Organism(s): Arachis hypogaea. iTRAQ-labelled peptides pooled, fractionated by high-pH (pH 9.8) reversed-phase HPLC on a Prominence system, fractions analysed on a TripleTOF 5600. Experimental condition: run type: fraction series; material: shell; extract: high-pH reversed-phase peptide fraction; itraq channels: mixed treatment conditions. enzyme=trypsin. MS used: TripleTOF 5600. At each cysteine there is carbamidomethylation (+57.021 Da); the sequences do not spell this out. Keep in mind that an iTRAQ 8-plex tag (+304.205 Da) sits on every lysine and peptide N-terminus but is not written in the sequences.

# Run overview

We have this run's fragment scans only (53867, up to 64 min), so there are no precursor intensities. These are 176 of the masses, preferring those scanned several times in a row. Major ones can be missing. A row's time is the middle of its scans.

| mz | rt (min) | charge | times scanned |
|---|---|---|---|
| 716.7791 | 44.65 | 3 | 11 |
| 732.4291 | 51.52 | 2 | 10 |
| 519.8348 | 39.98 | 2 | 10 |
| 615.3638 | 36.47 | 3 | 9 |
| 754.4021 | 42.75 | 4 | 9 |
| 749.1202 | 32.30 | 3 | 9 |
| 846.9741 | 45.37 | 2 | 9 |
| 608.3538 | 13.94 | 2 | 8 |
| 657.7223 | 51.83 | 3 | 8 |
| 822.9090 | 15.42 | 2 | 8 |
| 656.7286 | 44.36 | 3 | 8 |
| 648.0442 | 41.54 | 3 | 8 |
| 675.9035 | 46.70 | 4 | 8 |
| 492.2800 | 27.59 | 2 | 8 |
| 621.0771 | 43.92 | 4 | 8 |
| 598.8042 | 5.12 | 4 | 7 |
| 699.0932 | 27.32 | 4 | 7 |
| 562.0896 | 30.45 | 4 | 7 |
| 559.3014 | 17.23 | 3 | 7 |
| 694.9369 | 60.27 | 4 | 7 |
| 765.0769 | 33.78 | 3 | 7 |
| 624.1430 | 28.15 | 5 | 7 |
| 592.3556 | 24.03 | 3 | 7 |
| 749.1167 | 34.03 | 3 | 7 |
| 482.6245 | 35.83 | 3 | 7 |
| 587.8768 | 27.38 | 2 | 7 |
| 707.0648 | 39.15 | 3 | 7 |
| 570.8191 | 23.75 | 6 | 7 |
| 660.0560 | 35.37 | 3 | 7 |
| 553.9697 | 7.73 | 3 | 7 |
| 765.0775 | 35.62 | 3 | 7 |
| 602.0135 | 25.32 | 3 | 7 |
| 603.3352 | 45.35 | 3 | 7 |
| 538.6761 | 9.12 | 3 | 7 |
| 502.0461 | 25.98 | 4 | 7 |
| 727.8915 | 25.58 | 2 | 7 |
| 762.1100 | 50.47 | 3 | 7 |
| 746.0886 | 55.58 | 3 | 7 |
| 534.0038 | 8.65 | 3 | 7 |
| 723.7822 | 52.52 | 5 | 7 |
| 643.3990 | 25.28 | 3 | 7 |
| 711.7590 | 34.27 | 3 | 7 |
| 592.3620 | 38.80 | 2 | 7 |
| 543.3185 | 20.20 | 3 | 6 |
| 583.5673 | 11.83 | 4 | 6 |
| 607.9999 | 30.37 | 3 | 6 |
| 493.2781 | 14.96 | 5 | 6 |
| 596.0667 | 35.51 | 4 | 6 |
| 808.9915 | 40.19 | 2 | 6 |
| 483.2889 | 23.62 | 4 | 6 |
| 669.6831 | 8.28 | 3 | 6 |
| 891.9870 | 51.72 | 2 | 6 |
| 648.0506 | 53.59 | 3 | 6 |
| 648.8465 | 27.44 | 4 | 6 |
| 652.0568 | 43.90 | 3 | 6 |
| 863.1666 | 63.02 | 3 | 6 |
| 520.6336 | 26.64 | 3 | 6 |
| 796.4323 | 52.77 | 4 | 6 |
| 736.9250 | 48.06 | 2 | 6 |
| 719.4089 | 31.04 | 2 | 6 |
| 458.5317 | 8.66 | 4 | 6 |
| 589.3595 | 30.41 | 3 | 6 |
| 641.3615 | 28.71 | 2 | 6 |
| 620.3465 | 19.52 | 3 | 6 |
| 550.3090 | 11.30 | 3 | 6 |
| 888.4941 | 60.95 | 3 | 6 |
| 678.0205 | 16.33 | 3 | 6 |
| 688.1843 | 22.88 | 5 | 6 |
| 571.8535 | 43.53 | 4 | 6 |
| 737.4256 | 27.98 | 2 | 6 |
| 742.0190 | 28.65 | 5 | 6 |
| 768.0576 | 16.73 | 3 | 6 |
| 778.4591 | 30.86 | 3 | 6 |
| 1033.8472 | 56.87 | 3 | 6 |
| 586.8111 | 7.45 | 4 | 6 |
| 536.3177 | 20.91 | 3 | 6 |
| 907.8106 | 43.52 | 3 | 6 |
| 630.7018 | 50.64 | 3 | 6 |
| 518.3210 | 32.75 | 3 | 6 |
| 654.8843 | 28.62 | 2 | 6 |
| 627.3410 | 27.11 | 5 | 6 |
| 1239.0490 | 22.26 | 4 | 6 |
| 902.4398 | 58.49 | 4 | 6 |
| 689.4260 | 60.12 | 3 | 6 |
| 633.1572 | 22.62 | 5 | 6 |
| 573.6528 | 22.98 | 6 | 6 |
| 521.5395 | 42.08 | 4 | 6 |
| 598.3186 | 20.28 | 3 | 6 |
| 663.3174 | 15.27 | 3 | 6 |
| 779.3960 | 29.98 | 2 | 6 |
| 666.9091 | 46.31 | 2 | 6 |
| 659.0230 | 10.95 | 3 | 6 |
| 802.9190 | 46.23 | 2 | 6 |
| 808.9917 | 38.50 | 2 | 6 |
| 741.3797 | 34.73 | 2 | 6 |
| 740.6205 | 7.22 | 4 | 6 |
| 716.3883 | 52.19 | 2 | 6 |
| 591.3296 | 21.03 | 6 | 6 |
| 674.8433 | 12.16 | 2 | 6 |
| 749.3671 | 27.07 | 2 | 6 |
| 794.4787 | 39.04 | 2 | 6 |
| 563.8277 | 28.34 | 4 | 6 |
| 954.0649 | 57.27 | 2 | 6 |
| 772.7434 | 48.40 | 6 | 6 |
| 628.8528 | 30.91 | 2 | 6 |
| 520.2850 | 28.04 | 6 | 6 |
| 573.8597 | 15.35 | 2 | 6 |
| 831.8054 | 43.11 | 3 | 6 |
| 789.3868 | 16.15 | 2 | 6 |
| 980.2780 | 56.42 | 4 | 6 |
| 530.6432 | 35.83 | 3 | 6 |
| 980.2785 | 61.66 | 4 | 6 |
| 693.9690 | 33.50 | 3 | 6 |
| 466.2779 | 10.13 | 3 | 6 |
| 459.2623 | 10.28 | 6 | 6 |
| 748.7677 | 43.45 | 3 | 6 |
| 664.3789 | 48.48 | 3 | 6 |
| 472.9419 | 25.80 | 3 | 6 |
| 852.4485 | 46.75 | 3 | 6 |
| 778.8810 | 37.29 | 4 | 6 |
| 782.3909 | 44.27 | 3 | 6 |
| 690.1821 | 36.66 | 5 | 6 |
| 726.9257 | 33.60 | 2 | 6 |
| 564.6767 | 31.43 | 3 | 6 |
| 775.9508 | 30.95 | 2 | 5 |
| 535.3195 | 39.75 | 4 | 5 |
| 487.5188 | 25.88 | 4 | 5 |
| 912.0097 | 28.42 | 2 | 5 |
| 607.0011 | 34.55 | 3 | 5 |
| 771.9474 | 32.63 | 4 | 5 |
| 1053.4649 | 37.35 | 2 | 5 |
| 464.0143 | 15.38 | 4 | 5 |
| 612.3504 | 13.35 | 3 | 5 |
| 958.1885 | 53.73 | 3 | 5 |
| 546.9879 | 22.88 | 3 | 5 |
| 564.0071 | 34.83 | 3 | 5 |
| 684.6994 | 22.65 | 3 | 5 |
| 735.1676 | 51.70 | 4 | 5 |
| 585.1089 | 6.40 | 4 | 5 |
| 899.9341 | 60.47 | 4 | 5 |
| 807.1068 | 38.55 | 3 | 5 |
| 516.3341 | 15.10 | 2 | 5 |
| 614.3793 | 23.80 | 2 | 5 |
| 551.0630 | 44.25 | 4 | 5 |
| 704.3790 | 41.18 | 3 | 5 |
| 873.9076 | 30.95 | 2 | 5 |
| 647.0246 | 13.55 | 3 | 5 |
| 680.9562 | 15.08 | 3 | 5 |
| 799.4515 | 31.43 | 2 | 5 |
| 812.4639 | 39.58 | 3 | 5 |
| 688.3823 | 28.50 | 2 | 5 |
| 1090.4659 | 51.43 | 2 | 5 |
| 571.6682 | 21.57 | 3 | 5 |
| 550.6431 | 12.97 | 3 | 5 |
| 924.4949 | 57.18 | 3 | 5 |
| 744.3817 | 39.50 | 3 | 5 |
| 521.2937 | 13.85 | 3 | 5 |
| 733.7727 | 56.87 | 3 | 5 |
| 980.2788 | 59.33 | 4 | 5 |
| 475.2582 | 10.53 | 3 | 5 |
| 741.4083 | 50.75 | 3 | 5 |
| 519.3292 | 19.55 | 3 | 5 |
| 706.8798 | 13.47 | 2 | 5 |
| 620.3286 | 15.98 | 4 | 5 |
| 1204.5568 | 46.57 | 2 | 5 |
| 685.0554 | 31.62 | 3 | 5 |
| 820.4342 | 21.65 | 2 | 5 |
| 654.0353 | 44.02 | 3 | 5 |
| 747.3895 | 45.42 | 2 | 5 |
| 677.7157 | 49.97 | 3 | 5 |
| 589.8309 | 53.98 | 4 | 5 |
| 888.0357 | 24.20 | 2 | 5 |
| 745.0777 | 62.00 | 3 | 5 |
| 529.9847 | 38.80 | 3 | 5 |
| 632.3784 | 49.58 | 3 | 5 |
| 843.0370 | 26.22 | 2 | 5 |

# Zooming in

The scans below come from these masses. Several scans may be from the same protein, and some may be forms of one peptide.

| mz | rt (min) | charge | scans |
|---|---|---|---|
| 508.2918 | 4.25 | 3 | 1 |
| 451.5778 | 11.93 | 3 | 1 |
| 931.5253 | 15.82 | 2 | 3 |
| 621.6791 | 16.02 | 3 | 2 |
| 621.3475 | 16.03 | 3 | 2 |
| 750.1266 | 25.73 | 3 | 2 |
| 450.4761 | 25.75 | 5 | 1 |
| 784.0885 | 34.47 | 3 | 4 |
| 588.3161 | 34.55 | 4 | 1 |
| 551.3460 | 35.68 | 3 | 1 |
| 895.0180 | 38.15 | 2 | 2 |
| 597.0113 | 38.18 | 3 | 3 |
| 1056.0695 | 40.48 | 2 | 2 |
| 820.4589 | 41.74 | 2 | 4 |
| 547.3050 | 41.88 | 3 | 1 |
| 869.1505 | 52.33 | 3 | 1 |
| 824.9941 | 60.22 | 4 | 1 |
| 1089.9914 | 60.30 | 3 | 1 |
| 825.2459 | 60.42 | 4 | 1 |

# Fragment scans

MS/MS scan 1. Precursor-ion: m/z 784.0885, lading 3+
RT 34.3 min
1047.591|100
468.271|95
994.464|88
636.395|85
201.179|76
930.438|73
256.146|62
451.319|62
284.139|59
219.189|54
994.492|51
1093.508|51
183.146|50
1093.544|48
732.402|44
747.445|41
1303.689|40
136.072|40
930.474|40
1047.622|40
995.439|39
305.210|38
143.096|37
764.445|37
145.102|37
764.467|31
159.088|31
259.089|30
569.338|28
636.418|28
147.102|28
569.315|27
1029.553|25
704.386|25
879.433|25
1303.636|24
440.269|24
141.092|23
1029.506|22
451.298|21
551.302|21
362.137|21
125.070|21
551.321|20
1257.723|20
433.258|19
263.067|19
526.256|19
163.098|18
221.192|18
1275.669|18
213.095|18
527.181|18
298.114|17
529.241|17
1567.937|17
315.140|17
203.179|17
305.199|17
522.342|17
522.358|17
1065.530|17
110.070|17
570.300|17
Putative peptide: YTYM(+15.99)DVPIPWQNAK
Estimated confidence: 99%
Could also be: none
Source protein: Tyrosinase copper-binding domain-containing protein (Ahy_B03g063277, A0A444ZWV1)
Fragment annotation: tag ion at 305.21, internal M(+15.99)DV at 362.14, y1 at 451.32, b1 at 468.27, y2 at 522.36, internal TYM(+15.99)D at 527.18, b2-H2O at 551.32, b2 at 569.32, y3 at 636.40, a3 at 704.39, b3 at 732.40, y4-NH3 at 747.45, y4 at 764.47, b4 at 879.43, b5 at 994.46, y6 at 1047.59, a6 at 1065.53, b6 at 1093.51, y8 at 1257.72, a8 at 1275.67, b8 at 1303.64

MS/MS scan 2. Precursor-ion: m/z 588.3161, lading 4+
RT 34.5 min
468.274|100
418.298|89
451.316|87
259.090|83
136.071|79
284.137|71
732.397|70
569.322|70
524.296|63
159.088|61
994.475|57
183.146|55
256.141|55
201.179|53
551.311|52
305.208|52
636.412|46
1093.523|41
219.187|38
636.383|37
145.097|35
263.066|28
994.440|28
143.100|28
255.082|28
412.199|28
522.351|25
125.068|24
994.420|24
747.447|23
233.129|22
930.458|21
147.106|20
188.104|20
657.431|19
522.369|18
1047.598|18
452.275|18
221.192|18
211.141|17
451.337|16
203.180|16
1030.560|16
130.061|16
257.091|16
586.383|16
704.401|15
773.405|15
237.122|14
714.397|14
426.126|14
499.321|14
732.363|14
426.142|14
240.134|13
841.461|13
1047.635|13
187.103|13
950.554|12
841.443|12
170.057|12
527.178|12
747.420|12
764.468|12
The same neutral mass as scan 1, in a different charge state and at about the same time. The peaks in common include scan 1's b1, b2, b3, b6, y1, y2, y4 and y6.
Putative peptide: YTYM(+15.99)DVPIPWQNAK
Estimated confidence: 99%
Could also be: none
Source protein: Tyrosinase copper-binding domain-containing protein (Ahy_B03g063277, A0A444ZWV1)
Fragment annotation: internal PWQ at 412.20, y1 at 451.32, b1 at 468.27, y2 at 522.35, y6²⁺ at 524.30, internal TYM(+15.99)D at 527.18, b2-H2O at 551.31, b2 at 569.32, a3 at 704.40, b3 at 732.40, y4-NH3 at 747.42, y4 at 764.47, y5 at 950.55, b5 at 994.44, y6-NH3 at 1030.56, y6 at 1047.60, b6 at 1093.52

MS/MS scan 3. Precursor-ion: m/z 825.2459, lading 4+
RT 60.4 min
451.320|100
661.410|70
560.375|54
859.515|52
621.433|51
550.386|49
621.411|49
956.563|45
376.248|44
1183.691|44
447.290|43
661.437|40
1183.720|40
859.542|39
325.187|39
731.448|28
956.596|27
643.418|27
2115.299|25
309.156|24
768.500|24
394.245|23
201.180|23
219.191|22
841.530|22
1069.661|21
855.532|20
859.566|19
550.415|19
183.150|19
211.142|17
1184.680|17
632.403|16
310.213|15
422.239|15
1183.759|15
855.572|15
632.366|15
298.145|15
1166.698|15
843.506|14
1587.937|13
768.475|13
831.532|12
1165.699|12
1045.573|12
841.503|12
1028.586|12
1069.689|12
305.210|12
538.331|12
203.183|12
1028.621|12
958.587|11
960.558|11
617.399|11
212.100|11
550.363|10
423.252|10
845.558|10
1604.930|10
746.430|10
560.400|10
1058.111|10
Putative peptide: AALTPTPLNPPNLPLVLNSITSFAVK picked at isotope +1
Estimated confidence: 65%
Could also be: AALTPTPLNPPNLPLVLN(+0.98)SITSFAVK (prob. 15%)
Deamidation and a 13C precursor both add about 1 Da.
Source protein: Tyrosinase copper-binding domain-containing protein (Ahy_B03g063277, A0A444ZWV1)
Fragment annotation for the leading candidate: internal PL-CO at 183.15, internal PL at 211.14, internal NPP at 309.16, internal PLV at 310.21, internal PLN at 325.19, b1 at 376.25, internal PLNP at 422.24, b2 at 447.29, y1 at 451.32, y2 at 550.39, b3 at 560.38, y3 at 621.43, b4-H2O at 643.42, b4 at 661.41, y4 at 768.50, b6-H2O at 841.50, y5 at 855.53, b6 at 859.52, b7 at 956.56, b8 at 1069.66, b9-H2O at 1165.70, b9-H2O iso1 at 1166.70, b9 at 1183.69, b13 at 1604.93

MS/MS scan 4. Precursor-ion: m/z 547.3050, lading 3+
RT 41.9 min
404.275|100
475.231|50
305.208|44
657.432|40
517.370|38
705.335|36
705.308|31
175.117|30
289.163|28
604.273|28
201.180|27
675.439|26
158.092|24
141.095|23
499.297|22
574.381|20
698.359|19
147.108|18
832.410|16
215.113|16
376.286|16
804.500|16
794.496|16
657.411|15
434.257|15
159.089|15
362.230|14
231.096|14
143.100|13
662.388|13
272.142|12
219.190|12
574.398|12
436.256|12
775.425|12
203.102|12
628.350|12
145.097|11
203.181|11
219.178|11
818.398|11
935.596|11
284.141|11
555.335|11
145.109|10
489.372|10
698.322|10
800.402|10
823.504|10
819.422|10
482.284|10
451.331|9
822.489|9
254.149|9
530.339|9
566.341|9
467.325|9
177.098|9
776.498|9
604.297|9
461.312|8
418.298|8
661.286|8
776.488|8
Putative peptide: VLGTFLTEGEGGR
Estimated confidence: 99%
Could also be: none
Source protein: mannosyl-glycoprotein endo-beta-N-acetylglucosaminidase (Ahy_B07g088062, A0A444YDK8)
Fragment annotation: y1-NH3 at 158.09, y1 at 175.12, internal TE-CO at 203.10, y2-NH3 at 215.11, internal TE at 231.10, y3 at 289.16, a1 at 376.29, b1 at 404.28, y5 at 475.23, a2 at 489.37, b2 at 517.37, b3 at 574.38, y6 at 604.27, b4-H2O at 657.43, b4 at 675.44, y7 at 705.31, y8-H2O at 800.40, b5-H2O at 804.50, y8 at 818.40, b5 at 822.49, b6 at 935.60

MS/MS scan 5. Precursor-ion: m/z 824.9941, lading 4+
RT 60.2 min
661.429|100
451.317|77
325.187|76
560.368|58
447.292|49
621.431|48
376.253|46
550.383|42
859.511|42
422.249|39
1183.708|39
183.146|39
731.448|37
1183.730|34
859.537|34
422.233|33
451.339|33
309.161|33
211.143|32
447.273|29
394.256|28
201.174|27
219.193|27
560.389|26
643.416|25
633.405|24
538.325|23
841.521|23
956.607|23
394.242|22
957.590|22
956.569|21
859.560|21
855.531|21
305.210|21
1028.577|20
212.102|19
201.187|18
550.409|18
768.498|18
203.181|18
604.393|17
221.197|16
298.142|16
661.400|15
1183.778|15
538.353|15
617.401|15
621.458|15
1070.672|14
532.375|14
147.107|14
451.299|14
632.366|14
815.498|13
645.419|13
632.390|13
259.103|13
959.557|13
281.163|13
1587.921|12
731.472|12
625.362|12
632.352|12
Putative peptide: AALTPTPLNPPNLPLVLNSITSFAVK
Estimated confidence: 90%
Could also be: none
Source protein: Tyrosinase copper-binding domain-containing protein (Ahy_B03g063277, A0A444ZWV1)
Fragment annotation: internal NPP at 309.16, internal PLN at 325.19, b1 at 376.25, b2 at 447.29, y1 at 451.32, a3 at 532.38, y2 at 550.38, b3 at 560.37, y3-NH3 at 604.39, y3 at 621.43, b4-H2O at 643.42, b4 at 661.43, y4 at 768.50, b6-H2O at 841.52, y5 at 855.53, b6 at 859.51, b7 at 956.57, b9 at 1183.71, b13-NH3 at 1587.92

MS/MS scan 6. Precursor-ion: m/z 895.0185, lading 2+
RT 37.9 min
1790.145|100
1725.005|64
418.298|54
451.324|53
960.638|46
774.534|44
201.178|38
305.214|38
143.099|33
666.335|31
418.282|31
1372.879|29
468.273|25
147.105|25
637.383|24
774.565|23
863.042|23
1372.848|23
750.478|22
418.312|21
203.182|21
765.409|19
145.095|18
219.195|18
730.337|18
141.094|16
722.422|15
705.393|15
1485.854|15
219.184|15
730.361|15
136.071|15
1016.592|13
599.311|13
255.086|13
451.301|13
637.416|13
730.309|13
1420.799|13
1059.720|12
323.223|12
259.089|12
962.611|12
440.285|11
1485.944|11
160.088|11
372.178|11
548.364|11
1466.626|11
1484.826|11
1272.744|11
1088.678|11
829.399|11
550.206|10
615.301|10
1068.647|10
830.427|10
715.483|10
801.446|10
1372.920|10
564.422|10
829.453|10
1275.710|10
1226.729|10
Putative peptide: YM(+15.99)DVPILWK
Estimated confidence: 90%
Could also be: none
Source protein: a variant or close relative of Tyrosinase copper-binding domain-containing protein (Ahy_B03g063277, A0A444ZWV1)
Fragment annotation: tag ion at 305.21, a1 at 440.29, y1 at 451.32, b1 at 468.27, b2 at 615.30, b3-CH4SO at 666.34, b3 at 730.34, y3 at 750.48, b4-CH4SO at 765.41, b4 at 829.40, y5 at 960.64

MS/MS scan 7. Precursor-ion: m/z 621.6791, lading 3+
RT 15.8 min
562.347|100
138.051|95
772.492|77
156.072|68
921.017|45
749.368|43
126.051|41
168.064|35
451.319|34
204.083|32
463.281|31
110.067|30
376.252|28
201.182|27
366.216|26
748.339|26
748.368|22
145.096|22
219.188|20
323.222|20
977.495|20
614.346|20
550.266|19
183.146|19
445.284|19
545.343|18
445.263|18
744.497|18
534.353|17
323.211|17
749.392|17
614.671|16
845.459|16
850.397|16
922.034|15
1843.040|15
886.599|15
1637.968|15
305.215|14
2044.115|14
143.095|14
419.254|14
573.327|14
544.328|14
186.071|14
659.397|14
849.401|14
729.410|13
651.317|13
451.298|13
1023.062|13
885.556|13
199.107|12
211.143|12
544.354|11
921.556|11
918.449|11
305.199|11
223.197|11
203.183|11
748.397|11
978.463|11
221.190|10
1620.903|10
Putative peptide: ASVPLIQ(+0.98)TPTSSSNR
Estimated confidence: 75%
Could also be: ASVPLIQTPTSSSNR picked at isotope +1 (prob. 15%)
Deamidation and a 13C precursor both add about 1 Da.
Source protein: mannosyl-glycoprotein endo-beta-N-acetylglucosaminidase (Ahy_B07g088062, A0A444YDK8)
Fragment annotation for the leading candidate: tag ion at 305.22, b1 at 376.25, b2-H2O at 445.26, b2 at 463.28, a3 at 534.35, y5 at 550.27, b3 at 562.35, y6 at 651.32, b4 at 659.40, a5 at 744.50, y7 at 748.37, b5 at 772.49, y8 at 849.40, b6 at 885.56, y9 at 978.46

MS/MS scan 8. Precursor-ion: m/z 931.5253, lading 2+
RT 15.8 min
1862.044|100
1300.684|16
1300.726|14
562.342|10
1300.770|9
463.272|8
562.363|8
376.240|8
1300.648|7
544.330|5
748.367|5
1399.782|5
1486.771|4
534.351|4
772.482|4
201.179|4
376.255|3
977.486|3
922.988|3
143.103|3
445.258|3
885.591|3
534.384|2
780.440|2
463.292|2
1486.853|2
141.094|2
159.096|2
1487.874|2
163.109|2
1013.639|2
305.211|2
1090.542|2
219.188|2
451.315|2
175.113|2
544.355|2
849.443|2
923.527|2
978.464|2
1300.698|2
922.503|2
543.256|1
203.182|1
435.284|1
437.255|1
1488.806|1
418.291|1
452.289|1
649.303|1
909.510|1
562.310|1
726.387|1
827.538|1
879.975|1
Putative peptide: ASVPLIQTPTSSSNR
Estimated confidence: 99%
Could also be: none
Source protein: mannosyl-glycoprotein endo-beta-N-acetylglucosaminidase (Ahy_B07g088062, A0A444YDK8)
Fragment annotation: tag ion at 305.21, b1 at 376.26, a2 at 435.28, internal PLIQ at 452.29, a3 at 534.35, b3-H2O at 544.33, b3 at 562.34, y7 at 748.37, b5 at 772.48, p-H2O²⁺ at 922.50, p-NH3²⁺ at 922.99, b7 at 1013.64, y10 at 1090.54, y12 at 1300.68, b11 at 1399.78, y14 at 1486.77, b12 at 1486.85

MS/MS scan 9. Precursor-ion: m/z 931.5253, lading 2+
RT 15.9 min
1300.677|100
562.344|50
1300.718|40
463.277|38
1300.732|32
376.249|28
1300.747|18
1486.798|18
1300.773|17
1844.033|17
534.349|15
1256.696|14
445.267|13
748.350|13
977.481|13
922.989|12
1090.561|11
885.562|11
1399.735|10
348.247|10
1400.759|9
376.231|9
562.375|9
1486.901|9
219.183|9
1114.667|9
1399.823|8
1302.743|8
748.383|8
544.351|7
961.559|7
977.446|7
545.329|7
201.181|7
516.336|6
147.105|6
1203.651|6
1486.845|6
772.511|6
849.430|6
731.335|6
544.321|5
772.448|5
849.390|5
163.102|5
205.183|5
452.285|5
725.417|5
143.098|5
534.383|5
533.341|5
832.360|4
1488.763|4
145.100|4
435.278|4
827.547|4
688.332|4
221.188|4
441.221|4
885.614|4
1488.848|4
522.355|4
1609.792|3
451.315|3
Same precursor as scan 8 and at about the same time. Shared peaks include scan 8's b1, b3, b12, y7, y10, y12 and y14.
Putative peptide: ASVPLIQTPTSSSNR
Estimated confidence: 99%
Could also be: none
Source protein: mannosyl-glycoprotein endo-beta-N-acetylglucosaminidase (Ahy_B07g088062, A0A444YDK8)
Fragment annotation: a1 at 348.25, b1 at 376.25, a2 at 435.28, b2-H2O at 445.27, internal PLIQ at 452.29, b2 at 463.28, a3 at 534.35, b3 at 562.34, y7-NH3 at 731.34, y7 at 748.35, y8-NH3 at 832.36, y8 at 849.39, b6 at 885.56, p-NH3²⁺ at 922.99, y9 at 977.48, y10 at 1090.56, b8 at 1114.67, y11 at 1203.65, y12 at 1300.68, y13 at 1399.74, b11 at 1399.82, y14 at 1486.80, b12 at 1486.85

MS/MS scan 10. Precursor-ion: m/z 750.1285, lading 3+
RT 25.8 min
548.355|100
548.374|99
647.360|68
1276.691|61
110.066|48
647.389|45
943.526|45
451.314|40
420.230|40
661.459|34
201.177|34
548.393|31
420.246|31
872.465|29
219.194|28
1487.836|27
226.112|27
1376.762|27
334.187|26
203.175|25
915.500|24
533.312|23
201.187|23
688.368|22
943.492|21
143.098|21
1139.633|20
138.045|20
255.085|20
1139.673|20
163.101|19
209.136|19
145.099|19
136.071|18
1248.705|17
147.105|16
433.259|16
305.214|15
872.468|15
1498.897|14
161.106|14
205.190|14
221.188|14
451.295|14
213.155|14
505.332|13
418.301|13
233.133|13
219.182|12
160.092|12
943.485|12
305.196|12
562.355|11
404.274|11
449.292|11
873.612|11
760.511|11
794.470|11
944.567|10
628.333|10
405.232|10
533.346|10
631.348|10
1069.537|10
Putative peptide: DINPQAPVHVLVIPK
Estimated confidence: 99%
Could also be: none
Source protein: HIT domain-containing protein (Ahy_B04g070775, A0A444ZIX8)
Fragment annotation: tag ion at 305.21, internal PVH at 334.19, b1 at 420.25, internal PVHV at 433.26, y1 at 451.31, a2 at 505.33, y2 at 548.37, b3 at 647.36, y3 at 661.46, y4 at 760.51, b12²⁺ at 794.47, b5 at 872.47, y5 at 873.61, b6 at 943.53, b8 at 1139.63, a9 at 1248.71, b9 at 1276.69

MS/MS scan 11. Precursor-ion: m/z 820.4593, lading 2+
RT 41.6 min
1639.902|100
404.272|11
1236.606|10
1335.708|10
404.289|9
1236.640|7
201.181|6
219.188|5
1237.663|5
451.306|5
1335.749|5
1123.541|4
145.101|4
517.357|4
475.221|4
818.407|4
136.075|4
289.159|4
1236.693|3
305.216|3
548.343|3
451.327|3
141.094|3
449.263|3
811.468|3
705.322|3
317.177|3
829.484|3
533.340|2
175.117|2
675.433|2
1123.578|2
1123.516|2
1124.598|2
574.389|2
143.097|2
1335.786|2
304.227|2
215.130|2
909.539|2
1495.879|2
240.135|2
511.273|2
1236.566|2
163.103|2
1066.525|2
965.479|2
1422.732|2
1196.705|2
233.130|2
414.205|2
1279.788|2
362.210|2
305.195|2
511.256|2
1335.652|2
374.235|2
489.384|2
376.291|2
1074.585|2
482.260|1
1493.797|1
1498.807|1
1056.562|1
The same neutral mass as scan 4, in a different charge state and at about the same time. Shared peaks include scan 4's b2, b3, b4, y1, y3, y5, y7 and y8.
Putative peptide: VLGTFLTEGEGGR
Estimated confidence: 99%
Could also be: none
Source protein: mannosyl-glycoprotein endo-beta-N-acetylglucosaminidase (Ahy_B07g088062, A0A444YDK8)
Fragment annotation: y1 at 175.12, y3 at 289.16, a1 at 376.29, y5 at 475.22, b2 at 517.36, b3 at 574.39, b4 at 675.43, y7 at 705.32, y8 at 818.41, y9 at 965.48, y10 at 1066.53, y11 at 1123.54, y12 at 1236.61, p at 1639.90

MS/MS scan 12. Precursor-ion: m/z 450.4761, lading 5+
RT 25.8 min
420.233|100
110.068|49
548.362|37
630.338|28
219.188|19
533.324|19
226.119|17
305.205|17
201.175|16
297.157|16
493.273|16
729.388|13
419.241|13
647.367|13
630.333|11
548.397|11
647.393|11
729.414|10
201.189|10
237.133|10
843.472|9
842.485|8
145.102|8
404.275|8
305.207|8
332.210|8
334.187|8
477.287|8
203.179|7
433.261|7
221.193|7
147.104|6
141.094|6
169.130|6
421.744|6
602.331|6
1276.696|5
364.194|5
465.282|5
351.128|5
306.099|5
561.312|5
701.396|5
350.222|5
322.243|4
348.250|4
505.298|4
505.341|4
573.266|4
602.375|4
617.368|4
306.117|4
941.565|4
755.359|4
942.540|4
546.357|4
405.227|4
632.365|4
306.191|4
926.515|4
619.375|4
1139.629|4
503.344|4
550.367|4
The same neutral mass as scan 10, at another charge and at about the same time. Recurring here: scan 10's b3, b8, b9 and y2.
Putative peptide: DINPQAPVHVLVIPK
Estimated confidence: 90%
Could also be: none
Source protein: HIT domain-containing protein (Ahy_B04g070775, A0A444ZIX8)
Fragment annotation: internal PQA at 297.16, internal PVH at 334.19, internal APVH at 405.23, b1 at 420.23, internal PQAPV at 493.27, b2 at 533.32, y2 at 548.36, a3 at 619.38, internal PQAPVH at 630.33, b3-NH3 at 630.34, b3 at 647.37, b13-NH3²⁺ at 842.49, b8 at 1139.63, b9 at 1276.70

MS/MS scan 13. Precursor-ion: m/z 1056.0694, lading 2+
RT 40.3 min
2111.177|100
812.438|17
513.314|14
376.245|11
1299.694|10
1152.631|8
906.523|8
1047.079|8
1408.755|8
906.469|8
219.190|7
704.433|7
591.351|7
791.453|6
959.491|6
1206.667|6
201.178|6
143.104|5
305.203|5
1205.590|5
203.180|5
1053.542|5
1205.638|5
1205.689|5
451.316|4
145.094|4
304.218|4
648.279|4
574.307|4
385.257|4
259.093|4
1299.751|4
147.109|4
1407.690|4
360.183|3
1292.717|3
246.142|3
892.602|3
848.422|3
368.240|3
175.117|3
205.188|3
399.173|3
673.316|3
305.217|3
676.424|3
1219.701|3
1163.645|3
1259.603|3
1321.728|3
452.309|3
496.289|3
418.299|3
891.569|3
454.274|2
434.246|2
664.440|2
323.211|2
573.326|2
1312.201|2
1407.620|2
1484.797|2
Putative peptide: ATNISDFVFPSN(+0.98)QPLR
Estimated confidence: 98%
Could also be: none
Source protein: Tyrosinase copper-binding domain-containing protein (Ahy_B03g063277, A0A444ZWV1)
Fragment annotation: y1 at 175.12, b1 at 376.25, y3 at 385.26, y4-NH3 at 496.29, y4 at 513.31, b3-H2O at 573.33, b3-NH3 at 574.31, b3 at 591.35, b4 at 704.43, b5 at 791.45, y7 at 812.44, b6 at 906.47, y8 at 959.49, b7 at 1053.54, b8 at 1152.63, y10 at 1205.64, b9 at 1299.69, y12 at 1407.69

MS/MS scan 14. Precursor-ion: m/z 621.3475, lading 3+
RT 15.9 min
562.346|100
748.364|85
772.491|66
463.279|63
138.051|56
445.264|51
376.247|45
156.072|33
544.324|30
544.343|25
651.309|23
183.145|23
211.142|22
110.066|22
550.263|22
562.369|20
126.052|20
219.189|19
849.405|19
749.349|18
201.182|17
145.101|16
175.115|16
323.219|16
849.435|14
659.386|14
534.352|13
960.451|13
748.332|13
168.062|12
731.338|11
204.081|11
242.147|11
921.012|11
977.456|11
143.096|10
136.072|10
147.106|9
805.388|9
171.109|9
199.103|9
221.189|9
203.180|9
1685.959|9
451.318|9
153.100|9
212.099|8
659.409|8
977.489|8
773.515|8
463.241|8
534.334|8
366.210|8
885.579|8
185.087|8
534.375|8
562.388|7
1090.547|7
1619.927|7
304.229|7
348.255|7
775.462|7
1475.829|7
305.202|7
Same neutral mass as scan 8, in a different charge state and at about the same time. Shared peaks include that scan's b1, b3, b5, y7 and y10.
Putative peptide: ASVPLIQTPTSSSNR
Estimated confidence: 99%
Could also be: none
Source protein: mannosyl-glycoprotein endo-beta-N-acetylglucosaminidase (Ahy_B07g088062, A0A444YDK8)
Fragment annotation: a1 at 348.26, b1 at 376.25, b2-H2O at 445.26, b2 at 463.28, a3 at 534.35, b3-H2O at 544.34, y5 at 550.26, b3 at 562.35, y6 at 651.31, b4 at 659.41, y7-NH3 at 731.34, y7 at 748.36, b5 at 772.49, y8 at 849.41, b6 at 885.58, y9-NH3 at 960.45, y9 at 977.46, y10 at 1090.55

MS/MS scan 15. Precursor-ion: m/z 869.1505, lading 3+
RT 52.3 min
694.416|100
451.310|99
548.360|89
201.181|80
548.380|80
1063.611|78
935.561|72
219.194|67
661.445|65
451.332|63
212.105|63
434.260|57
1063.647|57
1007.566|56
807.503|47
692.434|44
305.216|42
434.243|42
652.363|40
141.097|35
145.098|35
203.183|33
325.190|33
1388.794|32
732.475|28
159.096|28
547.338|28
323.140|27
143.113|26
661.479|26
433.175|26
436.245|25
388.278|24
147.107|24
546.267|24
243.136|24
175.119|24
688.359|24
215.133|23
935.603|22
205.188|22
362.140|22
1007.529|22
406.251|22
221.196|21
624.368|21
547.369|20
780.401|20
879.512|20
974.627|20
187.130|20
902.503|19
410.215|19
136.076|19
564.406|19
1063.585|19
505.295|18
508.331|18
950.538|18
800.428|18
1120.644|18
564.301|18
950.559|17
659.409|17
Putative peptide: EAFQVAGIGSEFFELQPK
Estimated confidence: 75%
Could also be: none
Source protein: Phenylalanine ammonia-lyase (Ahy_A02g005502, A0A445E7A3), if the peptide is right
Fragment annotation: tag ion at 305.22, b1 at 434.26, y1 at 451.31, b2 at 505.30, y2 at 548.38, a3 at 624.37, b3 at 652.36, y3-NH3 at 659.41, b5 at 879.51, b6 at 950.54, b7 at 1007.53, b8 at 1120.64
Likely interfering peptide: EIFLQQPNLLELEAPIK, 3+, precursor 868.52. Ions: y2 at 564.41, b3 at 694.42, b4 at 807.50, b5 at 935.56, y6 at 974.63, b6 at 1063.61

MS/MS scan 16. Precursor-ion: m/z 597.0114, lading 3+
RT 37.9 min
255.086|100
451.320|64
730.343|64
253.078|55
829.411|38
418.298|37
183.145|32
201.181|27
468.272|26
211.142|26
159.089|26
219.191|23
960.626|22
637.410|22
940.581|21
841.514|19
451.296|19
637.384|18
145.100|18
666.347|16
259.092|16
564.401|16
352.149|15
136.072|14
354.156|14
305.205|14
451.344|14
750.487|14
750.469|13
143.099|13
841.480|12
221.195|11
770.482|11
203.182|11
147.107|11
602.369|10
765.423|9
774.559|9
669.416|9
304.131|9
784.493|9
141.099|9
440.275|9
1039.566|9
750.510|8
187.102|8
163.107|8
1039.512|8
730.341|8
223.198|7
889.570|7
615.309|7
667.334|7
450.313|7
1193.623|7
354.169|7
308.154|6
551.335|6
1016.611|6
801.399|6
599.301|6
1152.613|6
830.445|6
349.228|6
The same neutral mass as scan 6, at another charge and at about the same time. The peaks in common include scan 6's b1, b2, b3, b4, y1, y3 and y5.
Putative peptide: YM(+15.99)DVPILWK
Estimated confidence: 99%
Could also be: none
Source protein: a variant or close relative of Tyrosinase copper-binding domain-containing protein (Ahy_B03g063277, A0A444ZWV1)
Fragment annotation: imm W at 159.09, a1 at 440.28, y1 at 451.32, b1 at 468.27, b2 at 615.31, y2 at 637.41, b3-CH4SO at 666.35, b3 at 730.34, y3 at 750.49, b4 at 829.41, y5 at 960.63, b7 at 1152.61

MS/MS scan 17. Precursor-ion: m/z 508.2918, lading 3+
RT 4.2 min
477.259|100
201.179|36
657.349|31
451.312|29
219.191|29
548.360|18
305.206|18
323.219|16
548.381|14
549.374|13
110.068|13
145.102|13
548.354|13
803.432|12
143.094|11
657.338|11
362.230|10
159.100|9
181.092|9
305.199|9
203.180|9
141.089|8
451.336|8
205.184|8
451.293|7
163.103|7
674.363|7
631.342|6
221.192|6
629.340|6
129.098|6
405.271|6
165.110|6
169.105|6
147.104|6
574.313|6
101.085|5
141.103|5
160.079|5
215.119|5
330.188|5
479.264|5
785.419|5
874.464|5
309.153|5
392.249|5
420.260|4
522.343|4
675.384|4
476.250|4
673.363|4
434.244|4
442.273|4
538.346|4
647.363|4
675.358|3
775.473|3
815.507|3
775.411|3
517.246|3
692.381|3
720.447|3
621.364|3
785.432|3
Putative peptide: GDPTQATPK
Estimated confidence: 99%
Could also be: none
Source protein: Tyrosinase copper-binding domain-containing protein (Ahy_B03g063277, A0A444ZWV1)
Fragment annotation: b1 at 362.23, y1 at 451.31, b2 at 477.26, y2 at 548.38, b3 at 574.31, a4 at 647.36, b4-H2O at 657.35, b4 at 675.36, y4 at 720.45, b5-H2O at 785.42, b5 at 803.43, b6 at 874.46

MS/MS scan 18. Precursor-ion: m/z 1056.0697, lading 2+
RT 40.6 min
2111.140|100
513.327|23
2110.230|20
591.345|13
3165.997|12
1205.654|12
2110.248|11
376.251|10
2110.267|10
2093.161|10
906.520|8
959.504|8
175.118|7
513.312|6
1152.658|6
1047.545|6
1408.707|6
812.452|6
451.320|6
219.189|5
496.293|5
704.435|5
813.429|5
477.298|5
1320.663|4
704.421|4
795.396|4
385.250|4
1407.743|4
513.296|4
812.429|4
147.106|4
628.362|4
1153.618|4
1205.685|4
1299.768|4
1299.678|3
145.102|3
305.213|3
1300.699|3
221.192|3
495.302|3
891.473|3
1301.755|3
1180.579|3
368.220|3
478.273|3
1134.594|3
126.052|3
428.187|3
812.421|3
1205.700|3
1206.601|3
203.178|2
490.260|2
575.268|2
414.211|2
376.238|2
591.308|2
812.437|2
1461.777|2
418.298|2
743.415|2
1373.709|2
The same precursor as scan 13 and at about the same time. Shared peaks include that scan's b4, b9, y1, y3, y4, y7, y8 and y10.
Putative peptide: ATNISDFVFPSN(+0.98)QPLR
Estimated confidence: 98%
Could also be: none
Source protein: Tyrosinase copper-binding domain-containing protein (Ahy_B03g063277, A0A444ZWV1)
Fragment annotation: y1 at 175.12, tag ion at 305.21, b1 at 376.25, y3 at 385.25, b2 at 477.30, y4-H2O at 495.30, y4-NH3 at 496.29, y4 at 513.31, b3 at 591.35, b4 at 704.42, y7-NH3 at 795.40, y7 at 812.43, y8 at 959.50, p-NH3²⁺ at 1047.55, b8-H2O at 1134.59, y10 at 1205.65, b9 at 1299.68, y11 at 1320.66

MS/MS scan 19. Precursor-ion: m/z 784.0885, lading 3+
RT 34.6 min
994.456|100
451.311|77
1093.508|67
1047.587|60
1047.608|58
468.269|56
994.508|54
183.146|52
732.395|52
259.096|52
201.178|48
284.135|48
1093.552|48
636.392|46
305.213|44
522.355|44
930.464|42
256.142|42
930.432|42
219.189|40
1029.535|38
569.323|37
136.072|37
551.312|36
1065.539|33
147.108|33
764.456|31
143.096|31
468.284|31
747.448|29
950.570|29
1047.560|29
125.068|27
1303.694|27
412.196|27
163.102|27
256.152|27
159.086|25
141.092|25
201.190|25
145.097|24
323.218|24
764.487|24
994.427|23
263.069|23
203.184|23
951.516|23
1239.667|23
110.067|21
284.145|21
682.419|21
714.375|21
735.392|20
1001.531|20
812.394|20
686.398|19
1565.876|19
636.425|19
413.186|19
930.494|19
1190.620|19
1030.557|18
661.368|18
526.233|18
Same precursor as scan 1 and at about the same time. Recurring here: scan 1's b3, b5, b6, y1, y2, y3, y4 and y6.
Putative peptide: YTYM(+15.99)DVPIPWQNAK
Estimated confidence: 99%
Could also be: none
Source protein: Tyrosinase copper-binding domain-containing protein (Ahy_B03g063277, A0A444ZWV1)
Fragment annotation: tag ion at 305.21, internal PWQ at 412.20, y1 at 451.31, b1 at 468.27, y2 at 522.36, b2-H2O at 551.31, b2 at 569.32, y3 at 636.39, b3-H2O at 714.38, b3 at 732.40, y4 at 764.46, b5 at 994.46, y6-NH3 at 1030.56, y6 at 1047.59, b6 at 1093.51

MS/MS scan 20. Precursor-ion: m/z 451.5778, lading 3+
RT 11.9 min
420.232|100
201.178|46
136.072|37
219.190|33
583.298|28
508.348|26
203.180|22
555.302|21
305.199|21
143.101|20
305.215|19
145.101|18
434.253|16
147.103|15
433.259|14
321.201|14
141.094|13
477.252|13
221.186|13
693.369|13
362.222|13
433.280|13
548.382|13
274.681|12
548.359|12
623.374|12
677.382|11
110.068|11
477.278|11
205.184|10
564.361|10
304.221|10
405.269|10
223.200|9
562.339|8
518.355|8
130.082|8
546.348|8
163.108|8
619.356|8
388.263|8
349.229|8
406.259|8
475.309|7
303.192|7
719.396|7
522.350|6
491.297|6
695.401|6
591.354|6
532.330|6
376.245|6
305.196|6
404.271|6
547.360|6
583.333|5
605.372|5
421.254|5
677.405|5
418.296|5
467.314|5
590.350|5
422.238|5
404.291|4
Putative peptide: AGHCDGK
Estimated confidence: 25%
Could also be: none
Source protein: Uncharacterized protein (Ahy_B06g080612, A0A444YIN2), if the peptide is right
Fragment annotation: tag ion at 305.22, b1 at 376.25, a2 at 405.27, b2 at 433.28, y2 at 508.35, y3 at 623.37

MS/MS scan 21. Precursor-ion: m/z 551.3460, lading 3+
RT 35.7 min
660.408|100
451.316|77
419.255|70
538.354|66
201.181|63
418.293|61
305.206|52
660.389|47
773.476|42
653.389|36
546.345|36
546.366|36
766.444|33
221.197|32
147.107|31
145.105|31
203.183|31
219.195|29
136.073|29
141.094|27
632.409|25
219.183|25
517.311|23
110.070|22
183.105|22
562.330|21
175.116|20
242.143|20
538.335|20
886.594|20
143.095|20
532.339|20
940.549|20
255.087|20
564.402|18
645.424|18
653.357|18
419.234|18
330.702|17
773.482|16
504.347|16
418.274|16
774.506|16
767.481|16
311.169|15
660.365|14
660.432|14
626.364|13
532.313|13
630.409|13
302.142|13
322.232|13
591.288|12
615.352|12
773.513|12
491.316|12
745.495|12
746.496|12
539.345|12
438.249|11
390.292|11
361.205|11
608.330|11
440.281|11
Putative peptide: LQNLLLDSK
Estimated confidence: 85%
Could also be: none
Source protein: DRBM domain-containing protein (Ahy_B08g094293, A0A444Y8J5)
Fragment annotation: b1 at 418.29, y5²⁺ at 440.28, y1 at 451.32, y2 at 538.35, b2 at 546.35, a3 at 632.41, y3 at 653.39, b3 at 660.39, b4 at 773.48

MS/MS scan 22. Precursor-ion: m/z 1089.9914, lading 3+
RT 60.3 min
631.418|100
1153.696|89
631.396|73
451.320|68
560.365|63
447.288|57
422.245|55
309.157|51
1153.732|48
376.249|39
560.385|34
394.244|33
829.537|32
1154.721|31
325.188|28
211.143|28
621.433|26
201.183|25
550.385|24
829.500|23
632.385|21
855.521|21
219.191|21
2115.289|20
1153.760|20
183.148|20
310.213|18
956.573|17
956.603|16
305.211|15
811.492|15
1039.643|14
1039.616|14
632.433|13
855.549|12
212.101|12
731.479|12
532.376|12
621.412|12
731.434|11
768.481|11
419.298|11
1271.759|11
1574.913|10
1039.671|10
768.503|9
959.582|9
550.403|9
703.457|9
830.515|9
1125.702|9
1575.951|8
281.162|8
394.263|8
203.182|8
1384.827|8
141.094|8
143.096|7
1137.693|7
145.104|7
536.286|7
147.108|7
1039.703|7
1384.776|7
Putative peptide: AALAPTPLNPPNLPLVLNSITSFAVK picked at isotope +1
Estimated confidence: 60%
Could also be: AALAPTPLNPPNLPLVLN(+0.98)SITSFAVK (prob. 35%)
Deamidation and a 13C precursor both add about 1 Da.
Source protein: a variant or close relative of Tyrosinase copper-binding domain-containing protein (Ahy_B03g063277, A0A444ZWV1)
Fragment annotation for the leading candidate: internal PL-CO at 183.15, internal PL at 211.14, internal NP at 212.10, tag ion at 305.21, internal NPP at 309.16, internal PLV at 310.21, internal PLN at 325.19, b1 at 376.25, a2 at 419.30, b2 at 447.29, y1 at 451.32, a3 at 532.38, y2 at 550.39, b3 at 560.37, y3 at 621.43, b4 at 631.42, y4 at 768.48, b6-H2O at 811.49, b6 at 829.50, y5 at 855.52, y6 at 956.57, b8 at 1039.64, b9 at 1153.70, b13 at 1574.91

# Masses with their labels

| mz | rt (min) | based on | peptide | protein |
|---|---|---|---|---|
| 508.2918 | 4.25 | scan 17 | GDPTQATPK | Tyrosinase copper-binding domain-containing protein (A0A444ZWV1) |
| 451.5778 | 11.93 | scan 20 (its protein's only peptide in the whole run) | AGHCDGK (only a guess) | Uncharacterized protein (A0A444YIN2), if the peptide is right (rests on one peptide) |
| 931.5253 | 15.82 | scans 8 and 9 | ASVPLIQTPTSSSNR | mannosyl-glycoprotein endo-beta-N-acetylglucosaminidase (A0A444YDK8) |
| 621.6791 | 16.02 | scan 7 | ASVPLIQ(+0.98)TPTSSSNR (uncertain) | mannosyl-glycoprotein endo-beta-N-acetylglucosaminidase (A0A444YDK8) |
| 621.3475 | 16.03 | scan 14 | ASVPLIQTPTSSSNR | mannosyl-glycoprotein endo-beta-N-acetylglucosaminidase (A0A444YDK8) |
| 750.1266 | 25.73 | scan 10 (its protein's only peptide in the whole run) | DINPQAPVHVLVIPK | HIT domain-containing protein (A0A444ZIX8) (rests on one peptide) |
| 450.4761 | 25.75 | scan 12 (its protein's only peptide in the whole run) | DINPQAPVHVLVIPK | HIT domain-containing protein (A0A444ZIX8) (rests on one peptide) |
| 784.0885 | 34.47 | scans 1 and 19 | YTYM(+15.99)DVPIPWQNAK | Tyrosinase copper-binding domain-containing protein (A0A444ZWV1) |
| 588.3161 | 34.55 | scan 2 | YTYM(+15.99)DVPIPWQNAK | Tyrosinase copper-binding domain-containing protein (A0A444ZWV1) |
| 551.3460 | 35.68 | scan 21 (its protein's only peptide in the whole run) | LQNLLLDSK | DRBM domain-containing protein (A0A444Y8J5) (rests on one peptide) |
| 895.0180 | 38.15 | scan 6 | YM(+15.99)DVPILWK | a variant or close relative of Tyrosinase copper-binding domain-containing protein (A0A444ZWV1) |
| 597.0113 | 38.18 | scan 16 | YM(+15.99)DVPILWK | a variant or close relative of Tyrosinase copper-binding domain-containing protein (A0A444ZWV1) |
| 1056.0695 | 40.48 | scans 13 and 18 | ATNISDFVFPSN(+0.98)QPLR | Tyrosinase copper-binding domain-containing protein (A0A444ZWV1) |
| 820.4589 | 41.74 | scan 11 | VLGTFLTEGEGGR | mannosyl-glycoprotein endo-beta-N-acetylglucosaminidase (A0A444YDK8) |
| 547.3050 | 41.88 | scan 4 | VLGTFLTEGEGGR | mannosyl-glycoprotein endo-beta-N-acetylglucosaminidase (A0A444YDK8) |
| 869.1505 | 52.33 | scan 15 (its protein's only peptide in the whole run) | EAFQVAGIGSEFFELQPK (uncertain) | Phenylalanine ammonia-lyase (A0A445E7A3), if the peptide is right (rests on one peptide) |
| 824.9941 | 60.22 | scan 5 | AALTPTPLNPPNLPLVLNSITSFAVK | Tyrosinase copper-binding domain-containing protein (A0A444ZWV1) |
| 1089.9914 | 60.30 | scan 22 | AALAPTPLNPPNLPLVLNSITSFAVK picked at isotope +1 (uncertain) | a variant or close relative of Tyrosinase copper-binding domain-containing protein (A0A444ZWV1) |
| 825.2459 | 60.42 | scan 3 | AALTPTPLNPPNLPLVLNSITSFAVK picked at isotope +1 (uncertain) | Tyrosinase copper-binding domain-containing protein (A0A444ZWV1) |

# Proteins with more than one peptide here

- Scans 1, 2, 3, 5, 6, 13, 16, 17, 18, 19 and 22: 6 peptides of Tyrosinase copper-binding domain-containing protein (Ahy_B03g063277, A0A444ZWV1) or of its close relatives.
- Scans 4, 7, 8, 9, 11 and 14: 2 peptides of mannosyl-glycoprotein endo-beta-N-acetylglucosaminidase (Ahy_B07g088062, A0A444YDK8). These scans cover residues 531-545 and 610-622 of its 1145 residues.